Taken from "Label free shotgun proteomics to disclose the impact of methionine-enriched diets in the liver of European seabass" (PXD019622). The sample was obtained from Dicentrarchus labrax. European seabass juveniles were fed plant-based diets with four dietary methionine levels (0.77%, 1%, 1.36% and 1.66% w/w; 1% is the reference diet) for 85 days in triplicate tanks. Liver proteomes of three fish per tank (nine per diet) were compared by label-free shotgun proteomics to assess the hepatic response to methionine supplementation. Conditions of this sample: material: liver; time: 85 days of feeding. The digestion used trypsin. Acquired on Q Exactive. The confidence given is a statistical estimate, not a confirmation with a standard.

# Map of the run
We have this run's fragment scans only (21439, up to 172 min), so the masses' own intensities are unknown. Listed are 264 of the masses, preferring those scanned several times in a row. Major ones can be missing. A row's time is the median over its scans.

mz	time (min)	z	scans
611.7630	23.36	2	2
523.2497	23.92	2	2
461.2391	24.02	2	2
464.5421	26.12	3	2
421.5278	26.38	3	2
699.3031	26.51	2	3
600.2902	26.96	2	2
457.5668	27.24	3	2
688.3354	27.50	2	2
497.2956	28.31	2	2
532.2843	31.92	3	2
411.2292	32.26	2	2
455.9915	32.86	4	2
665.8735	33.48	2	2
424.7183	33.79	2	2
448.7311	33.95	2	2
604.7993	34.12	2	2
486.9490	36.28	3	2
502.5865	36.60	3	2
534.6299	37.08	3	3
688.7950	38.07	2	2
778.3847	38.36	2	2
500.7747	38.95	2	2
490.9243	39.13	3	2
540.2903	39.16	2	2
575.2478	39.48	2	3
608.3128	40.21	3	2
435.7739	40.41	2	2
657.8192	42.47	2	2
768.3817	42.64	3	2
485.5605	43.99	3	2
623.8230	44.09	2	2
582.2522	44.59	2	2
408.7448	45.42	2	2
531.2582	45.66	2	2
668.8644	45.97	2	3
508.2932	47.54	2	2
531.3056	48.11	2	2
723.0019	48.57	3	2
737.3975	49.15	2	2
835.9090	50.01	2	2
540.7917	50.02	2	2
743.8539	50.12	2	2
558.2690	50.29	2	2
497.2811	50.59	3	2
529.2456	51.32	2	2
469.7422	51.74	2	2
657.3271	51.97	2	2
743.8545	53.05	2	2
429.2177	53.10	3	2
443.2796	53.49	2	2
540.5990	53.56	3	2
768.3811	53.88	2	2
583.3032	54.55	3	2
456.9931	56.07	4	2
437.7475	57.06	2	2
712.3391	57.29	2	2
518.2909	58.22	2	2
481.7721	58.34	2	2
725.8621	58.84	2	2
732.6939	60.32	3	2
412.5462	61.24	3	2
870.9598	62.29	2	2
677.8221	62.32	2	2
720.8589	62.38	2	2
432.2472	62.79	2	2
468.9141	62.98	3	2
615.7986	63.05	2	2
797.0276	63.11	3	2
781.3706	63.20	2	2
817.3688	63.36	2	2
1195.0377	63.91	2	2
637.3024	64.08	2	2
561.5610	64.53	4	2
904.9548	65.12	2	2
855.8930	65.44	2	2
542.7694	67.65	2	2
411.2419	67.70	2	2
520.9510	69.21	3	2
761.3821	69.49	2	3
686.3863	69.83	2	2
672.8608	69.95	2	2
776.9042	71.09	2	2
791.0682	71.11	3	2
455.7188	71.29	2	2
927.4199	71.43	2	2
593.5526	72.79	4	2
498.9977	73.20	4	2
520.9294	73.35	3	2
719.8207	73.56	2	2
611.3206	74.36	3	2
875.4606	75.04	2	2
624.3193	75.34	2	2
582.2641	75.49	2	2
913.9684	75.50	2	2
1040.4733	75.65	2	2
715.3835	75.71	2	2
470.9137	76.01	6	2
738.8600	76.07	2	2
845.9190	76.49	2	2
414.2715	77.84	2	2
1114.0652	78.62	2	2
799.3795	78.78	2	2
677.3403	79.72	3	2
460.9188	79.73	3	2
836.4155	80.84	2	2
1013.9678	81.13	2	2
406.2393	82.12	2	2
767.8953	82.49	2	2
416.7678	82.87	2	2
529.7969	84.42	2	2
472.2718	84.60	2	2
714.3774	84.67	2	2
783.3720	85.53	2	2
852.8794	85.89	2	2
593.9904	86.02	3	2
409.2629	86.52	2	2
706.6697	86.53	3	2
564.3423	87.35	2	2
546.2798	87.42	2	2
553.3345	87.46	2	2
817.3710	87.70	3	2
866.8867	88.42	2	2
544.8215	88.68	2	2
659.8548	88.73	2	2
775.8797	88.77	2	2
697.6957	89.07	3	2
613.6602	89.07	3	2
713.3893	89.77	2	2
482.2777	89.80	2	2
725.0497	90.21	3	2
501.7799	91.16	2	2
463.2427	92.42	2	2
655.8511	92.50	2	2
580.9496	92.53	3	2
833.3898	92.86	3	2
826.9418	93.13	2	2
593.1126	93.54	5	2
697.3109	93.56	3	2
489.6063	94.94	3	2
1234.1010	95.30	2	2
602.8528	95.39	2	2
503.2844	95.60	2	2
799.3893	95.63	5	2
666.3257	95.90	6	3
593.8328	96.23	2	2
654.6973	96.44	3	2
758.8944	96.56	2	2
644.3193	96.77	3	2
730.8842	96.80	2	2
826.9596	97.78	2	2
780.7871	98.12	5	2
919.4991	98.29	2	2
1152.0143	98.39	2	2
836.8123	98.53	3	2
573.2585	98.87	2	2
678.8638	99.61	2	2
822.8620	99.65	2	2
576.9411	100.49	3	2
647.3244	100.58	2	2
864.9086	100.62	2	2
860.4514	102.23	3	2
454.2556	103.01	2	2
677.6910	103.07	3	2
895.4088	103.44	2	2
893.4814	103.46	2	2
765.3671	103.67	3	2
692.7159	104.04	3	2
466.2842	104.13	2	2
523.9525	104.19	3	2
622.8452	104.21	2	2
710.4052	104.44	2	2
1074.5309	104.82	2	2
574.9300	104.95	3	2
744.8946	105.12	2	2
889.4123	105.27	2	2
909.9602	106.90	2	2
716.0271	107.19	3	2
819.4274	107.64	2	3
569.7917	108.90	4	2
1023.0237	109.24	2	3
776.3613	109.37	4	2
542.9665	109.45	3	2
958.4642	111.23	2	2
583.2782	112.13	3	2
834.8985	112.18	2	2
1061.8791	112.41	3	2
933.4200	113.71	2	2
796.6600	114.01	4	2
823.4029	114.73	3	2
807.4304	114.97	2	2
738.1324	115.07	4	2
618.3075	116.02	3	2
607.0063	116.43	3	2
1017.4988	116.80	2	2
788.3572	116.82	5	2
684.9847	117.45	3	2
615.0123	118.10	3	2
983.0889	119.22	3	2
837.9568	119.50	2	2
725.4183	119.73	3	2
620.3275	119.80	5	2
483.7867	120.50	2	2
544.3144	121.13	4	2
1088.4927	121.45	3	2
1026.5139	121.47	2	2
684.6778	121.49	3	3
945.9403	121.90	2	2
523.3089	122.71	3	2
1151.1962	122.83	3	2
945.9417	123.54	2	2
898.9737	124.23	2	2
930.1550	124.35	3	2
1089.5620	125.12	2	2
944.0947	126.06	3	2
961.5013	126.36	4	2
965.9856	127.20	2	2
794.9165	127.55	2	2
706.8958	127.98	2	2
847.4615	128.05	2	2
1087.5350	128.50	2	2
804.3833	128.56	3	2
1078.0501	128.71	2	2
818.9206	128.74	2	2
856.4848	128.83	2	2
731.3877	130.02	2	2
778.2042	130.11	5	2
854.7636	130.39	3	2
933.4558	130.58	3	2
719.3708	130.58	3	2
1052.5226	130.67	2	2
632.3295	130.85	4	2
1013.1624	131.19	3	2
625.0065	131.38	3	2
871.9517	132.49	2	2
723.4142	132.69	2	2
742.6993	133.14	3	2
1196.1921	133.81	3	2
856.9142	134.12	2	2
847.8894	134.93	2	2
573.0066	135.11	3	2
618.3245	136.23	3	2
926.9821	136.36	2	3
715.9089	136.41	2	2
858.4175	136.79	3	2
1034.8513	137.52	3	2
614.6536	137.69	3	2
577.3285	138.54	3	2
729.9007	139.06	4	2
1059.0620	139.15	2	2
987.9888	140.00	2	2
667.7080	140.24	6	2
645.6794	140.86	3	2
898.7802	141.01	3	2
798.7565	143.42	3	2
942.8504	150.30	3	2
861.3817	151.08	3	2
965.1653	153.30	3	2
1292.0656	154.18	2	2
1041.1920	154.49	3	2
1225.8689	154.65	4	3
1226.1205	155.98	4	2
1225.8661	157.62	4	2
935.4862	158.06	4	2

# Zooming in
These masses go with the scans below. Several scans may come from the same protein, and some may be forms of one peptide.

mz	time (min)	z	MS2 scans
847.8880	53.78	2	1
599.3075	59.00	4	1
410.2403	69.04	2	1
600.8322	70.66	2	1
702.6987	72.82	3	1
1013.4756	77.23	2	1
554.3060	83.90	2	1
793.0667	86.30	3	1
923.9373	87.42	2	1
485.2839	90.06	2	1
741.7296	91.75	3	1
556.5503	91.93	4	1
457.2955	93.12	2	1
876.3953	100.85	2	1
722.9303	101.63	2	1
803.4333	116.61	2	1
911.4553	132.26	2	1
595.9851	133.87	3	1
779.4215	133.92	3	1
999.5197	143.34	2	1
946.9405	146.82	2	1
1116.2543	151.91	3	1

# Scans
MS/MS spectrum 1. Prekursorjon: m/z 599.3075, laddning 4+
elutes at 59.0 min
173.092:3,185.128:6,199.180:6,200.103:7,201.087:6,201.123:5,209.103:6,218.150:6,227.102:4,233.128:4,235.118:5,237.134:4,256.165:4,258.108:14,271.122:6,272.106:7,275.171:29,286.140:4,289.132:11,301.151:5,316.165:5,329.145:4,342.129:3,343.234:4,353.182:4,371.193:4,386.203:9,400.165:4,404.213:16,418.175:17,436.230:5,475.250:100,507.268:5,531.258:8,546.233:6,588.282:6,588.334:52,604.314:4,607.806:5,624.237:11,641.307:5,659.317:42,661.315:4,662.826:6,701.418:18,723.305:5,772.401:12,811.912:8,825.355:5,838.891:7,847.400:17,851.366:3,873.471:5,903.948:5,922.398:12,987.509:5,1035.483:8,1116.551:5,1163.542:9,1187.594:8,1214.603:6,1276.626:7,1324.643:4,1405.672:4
Possible identities:
  C(+57.02)KEIGAIAQVHAENGDLIAEGAK (0.99)
From: Dihydropyrimidinase (A0A8C4F8V0)
Peak assignments:
- 173.09: internal AE-CO
- 185.13: internal AI
- 200.10: internal AQ
- 201.09: internal AE
- 201.12: y2-NH3
- 209.10: internal HA
- 218.15: y2
- 237.13: internal VH
- 256.17: internal AIA
- 258.11: internal AEG
- 271.12: b2-H2O
- 272.11: b2-NH3
- 275.17: y3
- 286.14: internal GDL
- 289.13: b2
- 329.15: internal AEGA
- 371.19: internal EIGA
- 386.20: y4-H2O
- 400.17: b3-H2O
- 404.21: y4
- 418.18: b3
- 436.23: internal AQVH
- 475.25: y5
- 531.26: b4
- 588.28: b5
- 588.33: y6
- 604.31: b11++
- 641.31: b6-H2O
- 659.32: b6
- 662.83: y13++
- 701.42: y7
- 772.40: b7
- 811.91: y16++
- 838.89: b16-NH3++
- 847.40: b16++
- 873.47: y9
- 903.95: b17++
- 987.51: y10
- 1116.55: y11
- 1187.59: y12
- 1324.64: y13

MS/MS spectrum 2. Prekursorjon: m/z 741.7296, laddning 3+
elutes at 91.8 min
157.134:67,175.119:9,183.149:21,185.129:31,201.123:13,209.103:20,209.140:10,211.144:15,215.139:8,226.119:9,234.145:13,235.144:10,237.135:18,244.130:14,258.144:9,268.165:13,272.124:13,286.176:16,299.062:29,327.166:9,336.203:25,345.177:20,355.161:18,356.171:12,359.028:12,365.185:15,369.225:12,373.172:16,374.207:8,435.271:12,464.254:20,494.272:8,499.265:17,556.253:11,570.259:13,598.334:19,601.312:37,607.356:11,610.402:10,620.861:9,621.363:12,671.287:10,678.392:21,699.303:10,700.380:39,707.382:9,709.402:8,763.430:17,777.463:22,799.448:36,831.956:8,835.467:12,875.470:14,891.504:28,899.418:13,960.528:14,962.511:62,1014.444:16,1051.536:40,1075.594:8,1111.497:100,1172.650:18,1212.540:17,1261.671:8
Possible identities:
  AITIAHAVNC(+57.02)PLYVVHVMSK (0.99)
From: Dihydropyrimidinase (A0A8C4F8V0)
Peak assignments:
- 157.13: a2
- 183.15: internal PL-CO
- 185.13: b2
- 209.10: internal AH
- 209.14: internal VH-CO
- 211.14: internal PL
- 215.14: internal IT
- 234.15: y2
- 237.14: internal VH
- 268.17: b3-H2O
- 286.18: b3
- 336.20: internal VVH
- 365.19: y3
- 374.21: internal PLY
- 435.27: internal VVHV
- 464.25: y4
- 499.27: internal YVVH
- 601.31: y5
- 607.36: b6
- 678.39: b7
- 700.38: y6
- 709.40: internal PLYVVH
- 777.46: b8
- 799.45: y7
- 891.50: b9
- 962.51: y8
- 1051.54: b10
- 1075.59: y9
- 1172.65: y10
- 1261.67: b12

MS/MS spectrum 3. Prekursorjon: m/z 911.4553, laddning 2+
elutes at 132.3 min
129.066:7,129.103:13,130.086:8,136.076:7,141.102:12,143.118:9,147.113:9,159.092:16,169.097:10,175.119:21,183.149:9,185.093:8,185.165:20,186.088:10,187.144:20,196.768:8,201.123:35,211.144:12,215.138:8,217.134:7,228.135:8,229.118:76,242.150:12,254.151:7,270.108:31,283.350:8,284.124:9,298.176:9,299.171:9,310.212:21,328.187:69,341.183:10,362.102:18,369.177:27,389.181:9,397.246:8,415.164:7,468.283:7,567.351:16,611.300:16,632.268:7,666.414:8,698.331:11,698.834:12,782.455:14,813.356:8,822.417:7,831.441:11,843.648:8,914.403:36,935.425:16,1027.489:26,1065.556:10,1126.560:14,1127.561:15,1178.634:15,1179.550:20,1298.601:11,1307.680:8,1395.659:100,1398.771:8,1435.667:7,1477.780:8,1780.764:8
Possible identities:
  DLVVPGDVITSDTGFMR (0.99)
From: Exosome complex component RRP4 (exosc2, A0A8C4EJM0)
Peak assignments:
- 175.12: y1
- 187.14: internal IT-CO
- 201.12: a2
- 215.14: internal IT
- 229.12: b2
- 254.15: internal VPG
- 270.11: internal PGD
- 328.19: b3
- 369.18: internal VPGD
- 611.30: y5
- 698.33: y13++
- 698.83: y13++ 13C
- 813.36: y7
- 914.40: y8
- 1027.49: y9
- 1126.56: y10
- 1127.56: y10 13C
- 1298.60: y12
- 1395.66: y13

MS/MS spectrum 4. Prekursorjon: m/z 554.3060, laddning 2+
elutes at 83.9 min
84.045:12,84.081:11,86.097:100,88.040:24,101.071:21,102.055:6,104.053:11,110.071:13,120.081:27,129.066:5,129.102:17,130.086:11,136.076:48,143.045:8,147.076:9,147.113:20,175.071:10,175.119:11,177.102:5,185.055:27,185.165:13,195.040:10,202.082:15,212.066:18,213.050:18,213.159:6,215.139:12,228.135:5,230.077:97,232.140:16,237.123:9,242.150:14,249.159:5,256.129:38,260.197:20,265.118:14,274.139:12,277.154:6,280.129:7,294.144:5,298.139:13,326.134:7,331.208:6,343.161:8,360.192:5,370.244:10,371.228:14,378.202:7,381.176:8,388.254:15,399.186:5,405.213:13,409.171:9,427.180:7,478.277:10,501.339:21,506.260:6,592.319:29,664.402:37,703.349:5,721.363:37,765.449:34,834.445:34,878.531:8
Possible identities:
  DNLTYLQLK (0.99)
From: Desmoplakin a (LOC127373778, A0A8C4HWH1)
Peak assignments:
- 84.05: Imm-Q-NH3
- 84.08: Imm-K-NH3
- 86.10: Imm-L/I
- 88.04: a1
- 101.07: Imm-Q
- 129.10: y1-H2O
- 130.09: y1-NH3
- 136.08: Imm-Y
- 147.11: y1
- 202.08: a2
- 212.07: b2-H2O
- 213.05: b2-NH3
- 215.14: internal LT
- 228.14: internal NL
- 230.08: b2
- 237.12: internal TY-CO
- 242.15: internal LQ
- 249.16: internal YL-CO
- 260.20: y2
- 265.12: internal TY
- 277.15: internal YL
- 326.13: b3-NH3
- 343.16: b3
- 360.19: internal LTY-H2O
- 370.24: y3-H2O
- 371.23: y3-NH3
- 378.20: internal LTY
- 388.25: y3
- 405.21: internal YLQ
- 427.18: b4-NH3
- 501.34: y4
- 506.26: internal TYLQ
- 664.40: y5
- 765.45: y6
- 878.53: y7

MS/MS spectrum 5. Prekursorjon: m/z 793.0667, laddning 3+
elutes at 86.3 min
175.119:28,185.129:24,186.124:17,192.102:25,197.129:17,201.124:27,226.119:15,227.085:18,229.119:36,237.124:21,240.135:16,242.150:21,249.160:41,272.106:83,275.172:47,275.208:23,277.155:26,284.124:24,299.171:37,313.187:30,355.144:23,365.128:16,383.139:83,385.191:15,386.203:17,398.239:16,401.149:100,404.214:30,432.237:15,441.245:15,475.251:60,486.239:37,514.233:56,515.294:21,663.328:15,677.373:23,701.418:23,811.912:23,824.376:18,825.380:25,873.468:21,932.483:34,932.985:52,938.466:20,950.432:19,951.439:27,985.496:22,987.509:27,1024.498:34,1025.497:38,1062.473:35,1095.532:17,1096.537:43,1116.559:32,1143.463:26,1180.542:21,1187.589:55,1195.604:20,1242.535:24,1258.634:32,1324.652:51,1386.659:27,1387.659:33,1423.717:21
Against scan 1, this peptide measures about 17.02 Da lighter. Recurring here: that scan's y5, y7, y9, y10, y11, y12, y13 and y16++. Shifted by that mass: that scan's b2 to 272.11, b3 to 401.15, b4 to 514.23.
Possible identities:
  C(+39.99)KEIGAIAQVHAENGDLIAEGAK (0.75)
From: Dihydropyrimidinase (A0A8C4F8V0), if the peptide is right
Peak assignments:
- 185.13: internal AI
- 201.12: y2-NH3
- 229.12: internal DL
- 242.15: internal IGA
- 272.11: b2
- 275.17: y3
- 299.17: internal AQV
- 313.19: internal IAQ
- 383.14: b3-H2O
- 386.20: y4-H2O
- 401.15: b3
- 404.21: y4
- 475.25: y5
- 486.24: a4
- 514.23: b4
- 701.42: y7
- 811.91: y16++
- 873.47: y9
- 932.48: y19++
- 932.99: y19++ 13C
- 987.51: y10
- 1116.56: y11
- 1187.59: y12
- 1324.65: y13
- 1423.72: y14

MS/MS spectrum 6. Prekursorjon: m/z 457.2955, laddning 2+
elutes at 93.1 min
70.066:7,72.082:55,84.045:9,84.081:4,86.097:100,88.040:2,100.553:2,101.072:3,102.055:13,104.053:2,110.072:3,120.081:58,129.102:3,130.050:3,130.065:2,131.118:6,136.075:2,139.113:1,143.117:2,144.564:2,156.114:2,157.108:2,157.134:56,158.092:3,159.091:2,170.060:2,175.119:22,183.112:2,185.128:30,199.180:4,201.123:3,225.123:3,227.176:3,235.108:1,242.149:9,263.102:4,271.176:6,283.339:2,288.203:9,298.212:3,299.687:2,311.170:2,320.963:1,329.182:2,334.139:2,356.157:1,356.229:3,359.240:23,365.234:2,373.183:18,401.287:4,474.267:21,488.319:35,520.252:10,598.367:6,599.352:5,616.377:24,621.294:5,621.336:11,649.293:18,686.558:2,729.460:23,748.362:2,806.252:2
Possible identities:
  ALLQSLLR (0.99)
From: Desmoplakin a (LOC127373778, A0A8C4HWH1)
Peak assignments:
- 84.05: Imm-Q-NH3
- 86.10: Imm-L/I
- 101.07: Imm-Q
- 157.11: y1-H2O
- 157.13: a2
- 158.09: y1-NH3
- 175.12: y1
- 183.11: internal SL-H2O
- 185.13: b2
- 199.18: internal LL-CO
- 201.12: internal SL
- 227.18: internal LL
- 242.15: internal LQ
- 271.18: y2-NH3
- 288.20: y2
- 298.21: b3
- 299.69: y5-H2O++
- 311.17: internal LQS-H2O
- 329.18: internal LQS
- 356.23: y6-H2O++
- 365.23: y6++
- 401.29: y3
- 488.32: y4
- 598.37: y5-H2O
- 599.35: y5-NH3
- 616.38: y5
- 729.46: y6

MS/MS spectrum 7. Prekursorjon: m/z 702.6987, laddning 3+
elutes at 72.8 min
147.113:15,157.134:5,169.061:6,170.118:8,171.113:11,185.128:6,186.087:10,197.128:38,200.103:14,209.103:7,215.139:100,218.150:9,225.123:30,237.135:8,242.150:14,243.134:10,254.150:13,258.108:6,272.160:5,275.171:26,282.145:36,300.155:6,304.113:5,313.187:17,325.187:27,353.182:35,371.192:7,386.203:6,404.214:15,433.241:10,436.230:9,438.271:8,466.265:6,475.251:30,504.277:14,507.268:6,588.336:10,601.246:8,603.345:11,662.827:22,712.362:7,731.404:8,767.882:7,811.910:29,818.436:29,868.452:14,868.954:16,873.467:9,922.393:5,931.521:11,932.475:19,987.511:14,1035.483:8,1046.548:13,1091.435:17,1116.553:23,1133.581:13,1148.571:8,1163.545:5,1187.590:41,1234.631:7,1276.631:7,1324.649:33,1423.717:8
Compared with scan 1, this peptide measures about 288.13 Da lighter. The peaks in common include scan 1's y6, y9, y10, y11, y12, y13, y13++ and y16++. Moved by the same mass: that scan's b4 to 243.13 (b2 here), b5 to 300.16 (b3 here), b6 to 371.19 (b4 here).
Possible identities:
  EIGAIAQVHAENGDLIAEGAK (0.99)
From: Dihydropyrimidinase (A0A8C4F8V0)
Peak assignments:
- 147.11: y1
- 157.13: internal AI-CO
- 185.13: internal AI
- 200.10: internal AQ
- 209.10: internal HA
- 215.14: a2
- 218.15: y2
- 225.12: b2-H2O
- 237.14: internal VH
- 242.15: internal IGA
- 243.13: b2
- 258.11: internal AEG
- 272.16: a3
- 275.17: y3
- 282.15: b3-H2O
- 300.16: b3
- 313.19: internal IAQ
- 353.18: b4-H2O
- 371.19: b4
- 386.20: y4-H2O
- 404.21: y4
- 436.23: internal AQVH
- 466.27: b5-H2O
- 475.25: y5
- 588.34: y6
- 662.83: y13++
- 712.36: y14++
- 767.88: y15-NH3++
- 811.91: y16++
- 868.45: y17++
- 868.95: y17++ 13C
- 873.47: y9
- 932.48: y19++
- 987.51: y10
- 1116.55: y11
- 1187.59: y12
- 1324.65: y13
- 1423.72: y14
Probably mixed in: GLTSDLSQVAGSAAK (2+, m/z 702.87): b2 171.11, y5 433.24, y6 504.28, y7 603.35, y8 731.40, y9 818.44, y10 931.52, y11 1046.55, y12 1133.58, y13 1234.63

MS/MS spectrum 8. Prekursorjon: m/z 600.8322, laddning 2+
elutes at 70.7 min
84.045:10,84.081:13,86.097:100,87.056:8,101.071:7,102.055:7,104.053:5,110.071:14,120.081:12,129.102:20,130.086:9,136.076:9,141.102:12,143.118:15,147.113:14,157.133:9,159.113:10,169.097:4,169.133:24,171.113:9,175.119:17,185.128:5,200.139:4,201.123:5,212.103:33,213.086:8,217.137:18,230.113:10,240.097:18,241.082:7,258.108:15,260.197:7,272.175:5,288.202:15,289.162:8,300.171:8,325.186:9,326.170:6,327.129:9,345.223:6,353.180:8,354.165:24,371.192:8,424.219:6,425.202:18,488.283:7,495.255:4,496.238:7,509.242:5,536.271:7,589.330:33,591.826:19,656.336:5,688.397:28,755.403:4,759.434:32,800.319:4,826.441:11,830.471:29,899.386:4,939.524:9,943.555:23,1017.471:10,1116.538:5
Possible identities:
  QELAAVTAELR (0.99)
From: Desmoplakin a (LOC127373778, A0A8C4HWH1)
Peak assignments:
- 84.05: Imm-E-H2O
- 86.10: Imm-L/I
- 101.07: a1
- 102.06: Imm-E
- 143.12: internal AV-CO
- 157.13: internal LA-CO
- 171.11: internal AV
- 175.12: y1
- 185.13: internal LA
- 201.12: internal VT
- 230.11: a2
- 240.10: b2-H2O
- 241.08: b2-NH3
- 258.11: b2
- 288.20: y2
- 353.18: b3-H2O
- 354.17: b3-NH3
- 371.19: b3
- 424.22: b4-H2O
- 425.20: b4-NH3
- 488.28: y4
- 495.26: b5-H2O
- 496.24: b5-NH3
- 589.33: y5
- 591.83: parent-H2O++
- 688.40: y6
- 759.43: y7
- 830.47: y8
- 943.56: y9

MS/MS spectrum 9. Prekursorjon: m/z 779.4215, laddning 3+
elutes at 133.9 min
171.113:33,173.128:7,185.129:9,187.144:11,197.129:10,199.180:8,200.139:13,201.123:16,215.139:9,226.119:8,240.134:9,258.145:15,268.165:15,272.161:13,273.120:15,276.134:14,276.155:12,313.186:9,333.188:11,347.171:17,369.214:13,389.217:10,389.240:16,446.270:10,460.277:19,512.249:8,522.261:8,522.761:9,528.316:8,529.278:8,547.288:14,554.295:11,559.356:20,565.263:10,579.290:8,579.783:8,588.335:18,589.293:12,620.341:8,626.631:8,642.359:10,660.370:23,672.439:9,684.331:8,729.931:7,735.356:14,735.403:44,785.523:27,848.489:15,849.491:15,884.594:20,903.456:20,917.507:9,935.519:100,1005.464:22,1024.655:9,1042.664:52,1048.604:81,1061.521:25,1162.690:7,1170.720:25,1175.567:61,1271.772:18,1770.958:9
Possible identities:
  AVTGYKDPATGNIISLFQAIEK (0.99)
From: Desmoplakin a (LOC127373778, A0A8C4HWH1)
Peak assignments:
- 171.11: b2
- 173.13: internal VT-CO
- 185.13: internal AI
- 201.12: internal VT
- 258.15: y2-H2O
- 272.16: b3
- 273.12: internal TGN
- 276.13: internal FQ
- 276.16: y2
- 313.19: internal QAI
- 347.17: internal FQA
- 389.22: internal LFQ
- 389.24: y3
- 460.28: y4
- 522.26: b11-H2O++
- 522.76: b11-H2O++ 13C
- 554.30: internal PATGNI
- 588.34: y5
- 620.34: b6
- 735.40: y6
- 848.49: y7
- 849.49: y7 13C
- 903.46: b9
- 917.51: y8-H2O
- 935.52: y8
- 1048.60: y9
- 1061.52: b11
- 1175.57: b12

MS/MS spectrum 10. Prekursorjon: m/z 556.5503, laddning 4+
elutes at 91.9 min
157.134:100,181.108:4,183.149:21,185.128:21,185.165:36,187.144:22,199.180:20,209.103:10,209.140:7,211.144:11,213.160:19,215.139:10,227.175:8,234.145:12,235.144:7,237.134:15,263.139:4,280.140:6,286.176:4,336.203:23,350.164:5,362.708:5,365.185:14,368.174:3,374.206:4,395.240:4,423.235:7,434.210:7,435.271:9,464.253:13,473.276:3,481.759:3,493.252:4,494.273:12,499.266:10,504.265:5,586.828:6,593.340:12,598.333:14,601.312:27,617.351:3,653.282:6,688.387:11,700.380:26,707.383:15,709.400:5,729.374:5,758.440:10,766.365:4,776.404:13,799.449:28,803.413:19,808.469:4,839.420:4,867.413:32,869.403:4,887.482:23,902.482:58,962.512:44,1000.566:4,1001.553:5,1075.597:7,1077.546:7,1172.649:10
Same neutral mass as scan 2, at another charge and at about the same time. Shared peaks include scan 2's y3, y4, y5, y6, y7, y8, y9 and y10.
Possible identities:
  AITIAHAVNC(+57.02)PLYVVHVMSK (0.99)
From: Dihydropyrimidinase (A0A8C4F8V0)
Peak assignments:
- 157.13: a2
- 185.13: b2
- 234.15: y2
- 280.14: internal AHA
- 286.18: b3
- 336.20: internal VVH
- 365.19: y3
- 368.17: internal HVM
- 374.21: internal PLY
- 423.24: internal TIAH
- 435.27: internal VVHV
- 464.25: y4
- 473.28: internal PLYV
- 481.76: y8++
- 499.27: internal YVVH
- 586.83: y10++
- 601.31: y5
- 700.38: y6
- 709.40: internal PLYVVH
- 799.45: y7
- 962.51: y8
- 1075.60: y9
- 1172.65: y10

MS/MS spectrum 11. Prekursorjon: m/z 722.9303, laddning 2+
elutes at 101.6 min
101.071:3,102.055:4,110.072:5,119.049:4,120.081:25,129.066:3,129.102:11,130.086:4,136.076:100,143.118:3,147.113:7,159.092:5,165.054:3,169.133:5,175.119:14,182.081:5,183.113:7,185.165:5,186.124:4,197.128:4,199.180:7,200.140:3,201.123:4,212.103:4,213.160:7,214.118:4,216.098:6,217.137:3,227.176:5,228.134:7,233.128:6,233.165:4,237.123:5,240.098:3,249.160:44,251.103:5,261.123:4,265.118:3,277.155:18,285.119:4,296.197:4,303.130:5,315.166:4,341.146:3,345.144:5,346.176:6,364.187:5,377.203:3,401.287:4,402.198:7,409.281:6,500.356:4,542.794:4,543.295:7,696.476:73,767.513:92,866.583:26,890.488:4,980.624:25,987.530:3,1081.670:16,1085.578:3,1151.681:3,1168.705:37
Possible identities:
  LYSTNVAPVVLLR (0.99)
From: Ubiquinone biosynthesis monooxygenase COQ6, mitochondrial (COQ6, A0A8C4F4T4)
Peak assignments:
- 136.08: Imm-Y
- 169.13: internal PV-CO
- 175.12: y1
- 185.17: internal VL-CO
- 186.12: internal NV-CO
- 197.13: internal PV
- 199.18: internal LL-CO
- 213.16: internal VL
- 214.12: internal NV
- 216.10: internal TN
- 227.18: internal LL
- 249.16: a2
- 251.10: internal YS
- 277.16: b2
- 285.12: internal STN-H2O
- 296.20: internal PVV
- 303.13: internal STN
- 315.17: internal TNV
- 346.18: b3-H2O
- 364.19: b3
- 401.29: y3
- 402.20: internal STNV
- 409.28: internal PVVL
- 500.36: y4
- 696.48: y6
- 767.51: y7
- 866.58: y8
- 980.62: y9
- 1081.67: y10
- 1151.68: y11-NH3
- 1168.71: y11

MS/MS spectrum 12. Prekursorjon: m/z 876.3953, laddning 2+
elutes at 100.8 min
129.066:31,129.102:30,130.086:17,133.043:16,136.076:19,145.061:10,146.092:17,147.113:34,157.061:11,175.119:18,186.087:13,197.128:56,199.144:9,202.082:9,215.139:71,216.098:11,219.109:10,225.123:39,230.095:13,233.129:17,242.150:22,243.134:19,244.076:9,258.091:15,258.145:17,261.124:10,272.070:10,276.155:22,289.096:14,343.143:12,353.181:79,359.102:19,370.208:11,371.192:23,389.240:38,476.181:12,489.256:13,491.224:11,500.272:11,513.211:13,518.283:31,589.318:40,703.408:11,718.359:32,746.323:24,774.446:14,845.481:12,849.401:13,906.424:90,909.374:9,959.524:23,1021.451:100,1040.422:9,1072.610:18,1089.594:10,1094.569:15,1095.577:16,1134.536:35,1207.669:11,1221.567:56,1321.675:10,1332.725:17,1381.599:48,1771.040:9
Possible identities:
  ELQC(+57.02)SLDGMEAELEK (0.99)
From: Desmoplakin a (LOC127373778, A0A8C4HWH1)
Peak assignments:
- 129.10: y1-H2O
- 130.09: y1-NH3
- 133.04: Imm-C(cam)
- 147.11: y1
- 215.14: a2
- 225.12: b2-H2O
- 242.15: internal LQ
- 243.13: b2
- 258.15: y2-H2O
- 276.16: y2
- 289.10: internal QC(+57.02)
- 353.18: b3-H2O
- 371.19: b3
- 389.24: y3
- 476.18: internal C(+57.02)SLD
- 500.27: y4-H2O
- 513.21: b4-H2O
- 518.28: y4
- 589.32: y5
- 718.36: y6
- 746.32: y13-H2O++
- 849.40: y7
- 906.42: y8
- 1021.45: y9
- 1134.54: y10
- 1221.57: y11
- 1381.60: y12

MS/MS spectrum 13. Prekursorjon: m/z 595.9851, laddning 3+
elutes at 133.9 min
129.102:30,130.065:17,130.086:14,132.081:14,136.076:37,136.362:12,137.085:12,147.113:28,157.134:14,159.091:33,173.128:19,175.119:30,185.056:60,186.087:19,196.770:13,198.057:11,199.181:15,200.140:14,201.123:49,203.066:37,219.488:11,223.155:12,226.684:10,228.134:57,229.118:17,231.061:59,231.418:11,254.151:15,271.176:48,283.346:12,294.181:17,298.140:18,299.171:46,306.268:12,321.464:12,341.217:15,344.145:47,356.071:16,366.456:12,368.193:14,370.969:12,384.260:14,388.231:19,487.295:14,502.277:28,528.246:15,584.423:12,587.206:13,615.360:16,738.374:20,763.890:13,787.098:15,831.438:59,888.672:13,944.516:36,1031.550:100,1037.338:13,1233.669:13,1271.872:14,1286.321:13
Possible identities:
  DDLAGGLISLSELHAFK (0.99)
From: Globin domain-containing protein (LOC127357144, A0A8P4KR17)
Peak assignments:
- 129.10: y1-H2O
- 130.09: y1-NH3
- 147.11: y1
- 186.09: internal AGG
- 203.07: a2
- 228.13: internal GGL
- 231.06: b2
- 294.18: y2
- 299.17: internal LAGG
- 341.22: internal GGLI
- 344.15: b3
- 502.28: y4
- 615.36: y5
- 831.44: y7
- 944.52: y8
- 1031.55: y9

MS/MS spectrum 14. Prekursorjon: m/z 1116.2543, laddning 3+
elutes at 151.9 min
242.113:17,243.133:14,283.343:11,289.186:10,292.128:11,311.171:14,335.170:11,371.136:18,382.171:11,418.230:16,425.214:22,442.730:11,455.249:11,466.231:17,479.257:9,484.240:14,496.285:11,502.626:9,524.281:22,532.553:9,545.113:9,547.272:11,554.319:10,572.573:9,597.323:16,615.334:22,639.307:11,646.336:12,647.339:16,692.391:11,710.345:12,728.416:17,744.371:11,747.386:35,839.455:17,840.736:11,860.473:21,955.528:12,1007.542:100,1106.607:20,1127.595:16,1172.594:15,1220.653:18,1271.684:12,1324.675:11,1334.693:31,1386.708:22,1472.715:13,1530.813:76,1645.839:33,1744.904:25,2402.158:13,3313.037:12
Possible identities:
  GTTLELLEAQAASGFIVDPVNNVFLTVEEAAK (0.99)
From: Desmoplakin a (LOC127373778, A0A8C4HWH1)
Peak assignments:
- 242.11: b3-H2O
- 243.13: internal LE
- 289.19: y3
- 292.13: internal SGF
- 311.17: internal PVN
- 418.23: y4
- 425.21: internal PVNN
- 484.24: b5-H2O
- 524.28: internal PVNNV
- 547.27: y5
- 597.32: b6-H2O
- 615.33: b6
- 646.34: y6
- 728.42: b7
- 747.39: y7
- 839.46: b8-H2O
- 860.47: y8
- 1007.54: y9
- 1106.61: y10
- 1127.60: b11
- 1220.65: y11
- 1324.68: b14-H2O
- 1334.69: y12
- 1472.72: b15-NH3
- 1530.81: y14
- 1645.84: y15
- 1744.90: y16

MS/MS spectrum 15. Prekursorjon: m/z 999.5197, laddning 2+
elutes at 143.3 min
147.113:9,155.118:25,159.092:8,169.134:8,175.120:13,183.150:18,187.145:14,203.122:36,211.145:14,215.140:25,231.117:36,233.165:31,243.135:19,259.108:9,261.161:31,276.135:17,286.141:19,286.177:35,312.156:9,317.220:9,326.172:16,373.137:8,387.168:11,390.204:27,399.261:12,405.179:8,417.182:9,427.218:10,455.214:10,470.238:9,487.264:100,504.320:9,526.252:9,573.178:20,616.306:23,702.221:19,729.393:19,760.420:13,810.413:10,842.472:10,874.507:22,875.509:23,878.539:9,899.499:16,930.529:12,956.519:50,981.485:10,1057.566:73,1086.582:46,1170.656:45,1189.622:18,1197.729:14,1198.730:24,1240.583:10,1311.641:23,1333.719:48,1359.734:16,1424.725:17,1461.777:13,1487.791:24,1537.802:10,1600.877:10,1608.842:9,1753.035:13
Possible identities:
  FLEFQYLTGGLIEPGTGR (0.99)
From: Desmoplakin a (LOC127373778, A0A8C4HWH1)
Peak assignments:
- 175.12: y1
- 187.15: internal LT-CO
- 215.14: internal LT
- 233.17: a2
- 243.14: internal LE
- 261.16: b2
- 276.14: internal FQ
- 387.17: internal EFQ-H2O
- 390.20: b3
- 405.18: internal EFQ
- 470.24: y5-NH3
- 487.26: y5
- 616.31: y6
- 729.39: y7
- 842.47: y8
- 899.50: y9
- 956.52: y10
- 1057.57: y11
- 1170.66: y12
- 1333.72: y13
- 1461.78: y14
- 1608.84: b14

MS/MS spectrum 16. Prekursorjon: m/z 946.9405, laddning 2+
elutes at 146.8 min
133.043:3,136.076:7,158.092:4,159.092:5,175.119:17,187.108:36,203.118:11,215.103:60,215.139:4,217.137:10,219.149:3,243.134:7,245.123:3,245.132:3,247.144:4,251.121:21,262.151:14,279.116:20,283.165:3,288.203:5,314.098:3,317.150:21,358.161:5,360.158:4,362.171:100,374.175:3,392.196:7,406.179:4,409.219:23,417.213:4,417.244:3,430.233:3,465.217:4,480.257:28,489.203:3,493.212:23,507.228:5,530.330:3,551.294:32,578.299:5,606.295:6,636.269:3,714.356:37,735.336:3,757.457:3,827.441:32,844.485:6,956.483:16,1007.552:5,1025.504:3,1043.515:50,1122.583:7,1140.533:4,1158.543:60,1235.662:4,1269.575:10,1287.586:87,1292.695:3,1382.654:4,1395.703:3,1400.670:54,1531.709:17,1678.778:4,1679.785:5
Possible identities:
  DVFMLEDSELYAAFSR (0.99)
From: Dihydropyrimidinase (A0A8C4F8V0)
Peak assignments:
- 136.08: Imm-Y
- 158.09: y1-NH3
- 175.12: y1
- 187.11: a2
- 215.10: b2
- 215.14: internal LE-CO
- 217.14: internal ML-CO
- 219.15: internal VF-CO
- 243.13: internal LE
- 245.12: y2-NH3
- 245.13: internal ML
- 247.14: internal VF
- 251.12: internal FM-CO
- 262.15: y2
- 279.12: internal FM
- 358.16: internal LED
- 362.17: b3
- 374.18: internal MLE
- 392.20: y3-NH3
- 409.22: y3
- 465.22: a4
- 480.26: y4
- 489.20: internal MLED
- 493.21: b4
- 551.29: y5
- 578.30: a5
- 606.30: b5
- 714.36: y6
- 735.34: b6
- 827.44: y7
- 956.48: y8
- 1025.50: y9-H2O
- 1043.52: y9
- 1140.53: y10-H2O
- 1158.54: y10
- 1269.58: y11-H2O
- 1287.59: y11
- 1382.65: y12-H2O
- 1400.67: y12
- 1531.71: y13
- 1678.78: y14
- 1679.79: y14 13C

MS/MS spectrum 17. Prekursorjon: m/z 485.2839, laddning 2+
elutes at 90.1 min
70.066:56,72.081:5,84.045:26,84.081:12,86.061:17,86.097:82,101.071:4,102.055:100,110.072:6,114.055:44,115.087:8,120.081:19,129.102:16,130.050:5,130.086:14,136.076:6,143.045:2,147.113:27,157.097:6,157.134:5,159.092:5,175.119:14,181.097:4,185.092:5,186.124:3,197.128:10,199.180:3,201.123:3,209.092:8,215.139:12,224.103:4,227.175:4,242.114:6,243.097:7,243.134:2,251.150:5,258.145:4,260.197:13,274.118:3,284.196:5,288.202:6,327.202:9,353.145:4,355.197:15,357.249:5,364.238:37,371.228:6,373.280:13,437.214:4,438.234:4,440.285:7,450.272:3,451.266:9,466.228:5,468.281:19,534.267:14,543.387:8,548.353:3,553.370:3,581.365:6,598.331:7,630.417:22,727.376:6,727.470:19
Possible identities:
  (+42.01)-AEPSGILIK (0.99)
From: Dihydropyrimidinase (A0A8C4F8V0)
Peak assignments:
- 70.07: Imm-P
- 84.05: Imm-E-H2O
- 84.08: Imm-K-NH3
- 86.06: a1
- 86.10: Imm-L/I
- 102.06: Imm-E
- 114.06: b1
- 129.10: y1-H2O
- 130.09: y1-NH3
- 147.11: y1
- 157.10: internal PS-CO
- 185.09: internal PS
- 199.18: internal IL-CO
- 224.10: internal PSG-H2O
- 227.18: internal IL
- 242.11: internal PSG
- 243.10: b2
- 258.15: internal SGI
- 260.20: y2
- 284.20: internal GIL
- 355.20: internal PSGI
- 364.24: y7++
- 371.23: internal SGIL
- 373.28: y3
- 468.28: internal PSGIL
- 543.39: y5
- 581.37: internal PSGILI
- 630.42: y6
- 727.47: y7

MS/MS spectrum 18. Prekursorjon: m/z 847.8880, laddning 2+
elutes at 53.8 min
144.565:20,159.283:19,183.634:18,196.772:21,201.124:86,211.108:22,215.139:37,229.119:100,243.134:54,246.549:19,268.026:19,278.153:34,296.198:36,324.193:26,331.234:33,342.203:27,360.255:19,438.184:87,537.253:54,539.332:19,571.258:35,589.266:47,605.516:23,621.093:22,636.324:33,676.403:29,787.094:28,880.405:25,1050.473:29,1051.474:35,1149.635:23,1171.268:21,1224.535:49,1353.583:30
Possible identities:
  EVIESSGNENVVC(+57.02)MK (0.99)
From: Retinol dehydrogenase 12 (RDH12, E6ZJA7)
Peak assignments:
- 201.12: a2
- 211.11: b2-H2O
- 215.14: internal IE-CO
- 229.12: b2
- 243.13: internal IE
- 278.15: y2
- 324.19: b3-H2O
- 342.20: b3
- 438.18: y3
- 537.25: y4
- 636.32: y5
- 1050.47: y9
- 1051.47: y9 13C
- 1224.54: y11
- 1353.58: y12

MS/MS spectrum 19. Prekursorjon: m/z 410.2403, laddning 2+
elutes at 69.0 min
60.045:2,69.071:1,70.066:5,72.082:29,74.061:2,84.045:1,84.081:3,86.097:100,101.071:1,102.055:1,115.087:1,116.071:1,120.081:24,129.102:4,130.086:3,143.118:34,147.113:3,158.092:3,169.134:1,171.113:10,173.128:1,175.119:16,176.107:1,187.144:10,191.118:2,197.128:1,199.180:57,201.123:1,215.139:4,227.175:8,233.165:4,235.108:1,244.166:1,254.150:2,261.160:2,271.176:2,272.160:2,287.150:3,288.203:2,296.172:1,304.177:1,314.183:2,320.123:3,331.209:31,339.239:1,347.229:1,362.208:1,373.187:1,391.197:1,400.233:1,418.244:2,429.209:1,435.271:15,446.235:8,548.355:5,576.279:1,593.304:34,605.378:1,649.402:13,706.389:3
Possible identities:
  LIFDGVR (0.80)
  LLFDGVR (0.20)
Leucine and isoleucine cannot be told apart here.
From: Desmoplakin a (LOC127373778, A0A8C4HWH1)
Peak assignments for the first candidate:
- 72.08: Imm-V
- 86.10: Imm-L/I
- 120.08: Imm-F
- 158.09: y1-NH3
- 175.12: y1
- 199.18: a2
- 227.18: b2
- 233.17: internal IF-CO
- 261.16: internal IF
- 314.18: y3-NH3
- 320.12: internal FDG
- 331.21: y3
- 429.21: y4-NH3
- 446.24: y4
- 576.28: y5-NH3
- 593.30: y5
- 706.39: y6

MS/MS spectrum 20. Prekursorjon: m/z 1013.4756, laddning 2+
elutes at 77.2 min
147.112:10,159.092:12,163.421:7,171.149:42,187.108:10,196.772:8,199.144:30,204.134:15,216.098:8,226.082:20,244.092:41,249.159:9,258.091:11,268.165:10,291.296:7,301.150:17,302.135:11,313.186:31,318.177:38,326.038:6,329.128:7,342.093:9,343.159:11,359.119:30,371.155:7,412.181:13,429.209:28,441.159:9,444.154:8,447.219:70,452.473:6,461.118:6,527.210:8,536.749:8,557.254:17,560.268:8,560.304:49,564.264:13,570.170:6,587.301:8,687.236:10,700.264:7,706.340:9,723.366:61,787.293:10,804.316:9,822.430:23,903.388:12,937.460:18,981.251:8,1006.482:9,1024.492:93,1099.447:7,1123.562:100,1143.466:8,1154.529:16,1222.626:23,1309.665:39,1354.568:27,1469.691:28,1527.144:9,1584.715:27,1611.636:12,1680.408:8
Possible identities:
  VVNEDC(+57.02)SVVSDVYIENGK (0.99)
From: Dihydropyrimidinase (A0A8C4F8V0)
Peak assignments:
- 147.11: y1
- 171.15: a2
- 187.11: y2-NH3
- 199.14: b2
- 204.13: y2
- 216.10: internal NE-CO
- 226.08: internal NE-H2O
- 244.09: internal NE
- 301.15: y3-NH3
- 302.14: internal VSD
- 313.19: b3
- 318.18: y3
- 343.16: internal VNE
- 359.12: internal NED
- 429.21: y4-H2O
- 447.22: y4
- 557.25: b5
- 560.30: y5
- 700.26: b6-NH3
- 706.34: y6-NH3
- 723.37: y6
- 787.29: b7-NH3
- 804.32: b7
- 822.43: y7
- 903.39: b8
- 937.46: y8
- 1006.48: y9-H2O
- 1024.49: y9
- 1123.56: y10
- 1222.63: y11
- 1309.67: y12
- 1469.69: y13
- 1584.72: y14

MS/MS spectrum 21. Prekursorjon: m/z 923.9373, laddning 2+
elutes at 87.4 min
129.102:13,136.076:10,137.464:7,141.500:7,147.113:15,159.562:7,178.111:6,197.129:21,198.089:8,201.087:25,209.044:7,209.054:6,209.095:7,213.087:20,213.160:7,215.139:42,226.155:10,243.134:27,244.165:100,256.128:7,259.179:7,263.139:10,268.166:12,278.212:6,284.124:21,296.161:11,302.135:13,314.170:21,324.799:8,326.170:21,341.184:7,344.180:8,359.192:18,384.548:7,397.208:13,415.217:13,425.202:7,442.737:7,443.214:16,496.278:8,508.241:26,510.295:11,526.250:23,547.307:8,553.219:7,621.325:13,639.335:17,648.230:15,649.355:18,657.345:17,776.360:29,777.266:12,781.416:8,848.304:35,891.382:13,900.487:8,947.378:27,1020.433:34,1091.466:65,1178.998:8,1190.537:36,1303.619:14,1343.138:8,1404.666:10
Possible identities:
  ELAETLVAEDGSC(+57.02)IDPK (0.99)
From: Clustered mitochondria protein homolog (cluha, A0A8C4E7M5)
Peak assignments:
- 129.10: y1-H2O
- 147.11: y1
- 201.09: internal AE
- 213.09: internal DP
- 213.16: internal LV
- 215.14: a2
- 226.16: y2-H2O
- 243.13: b2
- 244.17: y2
- 284.12: internal AET-H2O
- 296.16: b3-H2O
- 302.14: internal AET
- 314.17: b3
- 326.17: internal IDP
- 341.18: y3-H2O
- 344.18: internal ETL
- 359.19: y3
- 415.22: a4
- 425.20: b4-H2O
- 443.21: b4
- 526.25: b5-H2O
- 639.34: b6-H2O
- 657.35: b6
- 776.36: y7
- 891.38: y8
- 1020.43: y9
- 1091.47: y10
- 1190.54: y11
- 1303.62: y12
- 1404.67: y13

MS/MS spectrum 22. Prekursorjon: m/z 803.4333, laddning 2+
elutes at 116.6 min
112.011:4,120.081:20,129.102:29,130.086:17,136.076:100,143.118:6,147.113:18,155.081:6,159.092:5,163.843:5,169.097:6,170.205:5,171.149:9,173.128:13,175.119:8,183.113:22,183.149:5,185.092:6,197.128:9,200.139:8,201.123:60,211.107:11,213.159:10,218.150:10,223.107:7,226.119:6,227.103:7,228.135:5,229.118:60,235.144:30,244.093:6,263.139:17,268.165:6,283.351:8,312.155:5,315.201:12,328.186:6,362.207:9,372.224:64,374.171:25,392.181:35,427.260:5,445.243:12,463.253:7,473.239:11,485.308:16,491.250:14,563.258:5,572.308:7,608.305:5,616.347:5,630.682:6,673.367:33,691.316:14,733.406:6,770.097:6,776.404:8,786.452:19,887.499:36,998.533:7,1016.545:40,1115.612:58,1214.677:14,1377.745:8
Possible identities:
  EVYVVETLGMIGPAK (0.99)
From: Integrin beta (LOC127368572, A0A8P4KA38)
Peak assignments:
- 129.10: y1-H2O
- 130.09: y1-NH3
- 136.08: Imm-Y
- 147.11: y1
- 155.08: internal GP
- 169.10: internal PA
- 200.14: y2-H2O
- 201.12: a2
- 211.11: b2-H2O
- 218.15: y2
- 226.12: internal GPA
- 229.12: b2
- 235.14: internal VY-CO
- 263.14: internal VY
- 268.17: internal IGP
- 315.20: y3
- 328.19: internal VVE
- 362.21: internal VYV
- 372.22: y4
- 374.17: b3-H2O
- 392.18: b3
- 463.25: a4
- 473.24: b4-H2O
- 485.31: y5
- 491.25: b4
- 572.31: b5-H2O
- 616.35: y6
- 673.37: y7
- 786.45: y8
- 887.50: y9
- 998.53: y10-H2O
- 1016.55: y10
- 1115.61: y11
- 1214.68: y12
- 1377.75: y13

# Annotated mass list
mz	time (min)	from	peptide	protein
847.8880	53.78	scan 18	EVIESSGNENVVC(+57.02)MK	RDH12
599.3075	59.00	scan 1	C(+57.02)KEIGAIAQVHAENGDLIAEGAK	Dihydropyrimidinase (A0A8C4F8V0)
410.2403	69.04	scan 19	LIFDGVR (I or L uncertain)	Desmoplakin a (A0A8C4HWH1)
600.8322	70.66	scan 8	QELAAVTAELR	Desmoplakin a (A0A8C4HWH1)
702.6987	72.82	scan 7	EIGAIAQVHAENGDLIAEGAK	Dihydropyrimidinase (A0A8C4F8V0)
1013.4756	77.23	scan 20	VVNEDC(+57.02)SVVSDVYIENGK	Dihydropyrimidinase (A0A8C4F8V0)
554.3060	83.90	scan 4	DNLTYLQLK	Desmoplakin a (A0A8C4HWH1)
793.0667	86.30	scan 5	C(+39.99)KEIGAIAQVHAENGDLIAEGAK (uncertain)	Dihydropyrimidinase (A0A8C4F8V0), if the peptide is right
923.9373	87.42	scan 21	ELAETLVAEDGSC(+57.02)IDPK	cluha
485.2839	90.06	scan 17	(+42.01)-AEPSGILIK	Dihydropyrimidinase (A0A8C4F8V0)
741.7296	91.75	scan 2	AITIAHAVNC(+57.02)PLYVVHVMSK	Dihydropyrimidinase (A0A8C4F8V0)
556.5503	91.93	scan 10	AITIAHAVNC(+57.02)PLYVVHVMSK	Dihydropyrimidinase (A0A8C4F8V0)
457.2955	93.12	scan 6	ALLQSLLR	Desmoplakin a (A0A8C4HWH1)
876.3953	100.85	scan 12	ELQC(+57.02)SLDGMEAELEK	Desmoplakin a (A0A8C4HWH1)
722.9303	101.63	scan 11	LYSTNVAPVVLLR	COQ6
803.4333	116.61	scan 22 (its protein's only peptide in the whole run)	EVYVVETLGMIGPAK	Integrin beta (A0A8P4KA38) (rests on one peptide)
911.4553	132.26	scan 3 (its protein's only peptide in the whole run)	DLVVPGDVITSDTGFMR	exosc2 (rests on one peptide)
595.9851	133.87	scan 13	DDLAGGLISLSELHAFK	Globin domain-containing protein (A0A8P4KR17)
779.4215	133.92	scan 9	AVTGYKDPATGNIISLFQAIEK	Desmoplakin a (A0A8C4HWH1)
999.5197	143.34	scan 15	FLEFQYLTGGLIEPGTGR	Desmoplakin a (A0A8C4HWH1)
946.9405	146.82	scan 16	DVFMLEDSELYAAFSR	Dihydropyrimidinase (A0A8C4F8V0)
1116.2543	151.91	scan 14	GTTLELLEAQAASGFIVDPVNNVFLTVEEAAK	Desmoplakin a (A0A8C4HWH1)

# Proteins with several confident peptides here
- Scans 1, 2, 7, 10, 16, 17 and 20: 6 peptides of Dihydropyrimidinase (A0A8C4F8V0). These scans cover residues 2-10, 14-31, 162-200 and 229-248 of its 528 residues. Scan 5 may belong here too.
- Scans 4, 6, 8, 9, 12, 14, 15 and 19: 8 peptides of Desmoplakin a (LOC127373778, A0A8C4HWH1). These scans cover residues 781-788, 1414-1428, 1501-1511, 1815-1821, 2132-2163, 2181-2202, 2268-2276 and 2574-2591 of its 2716 residues.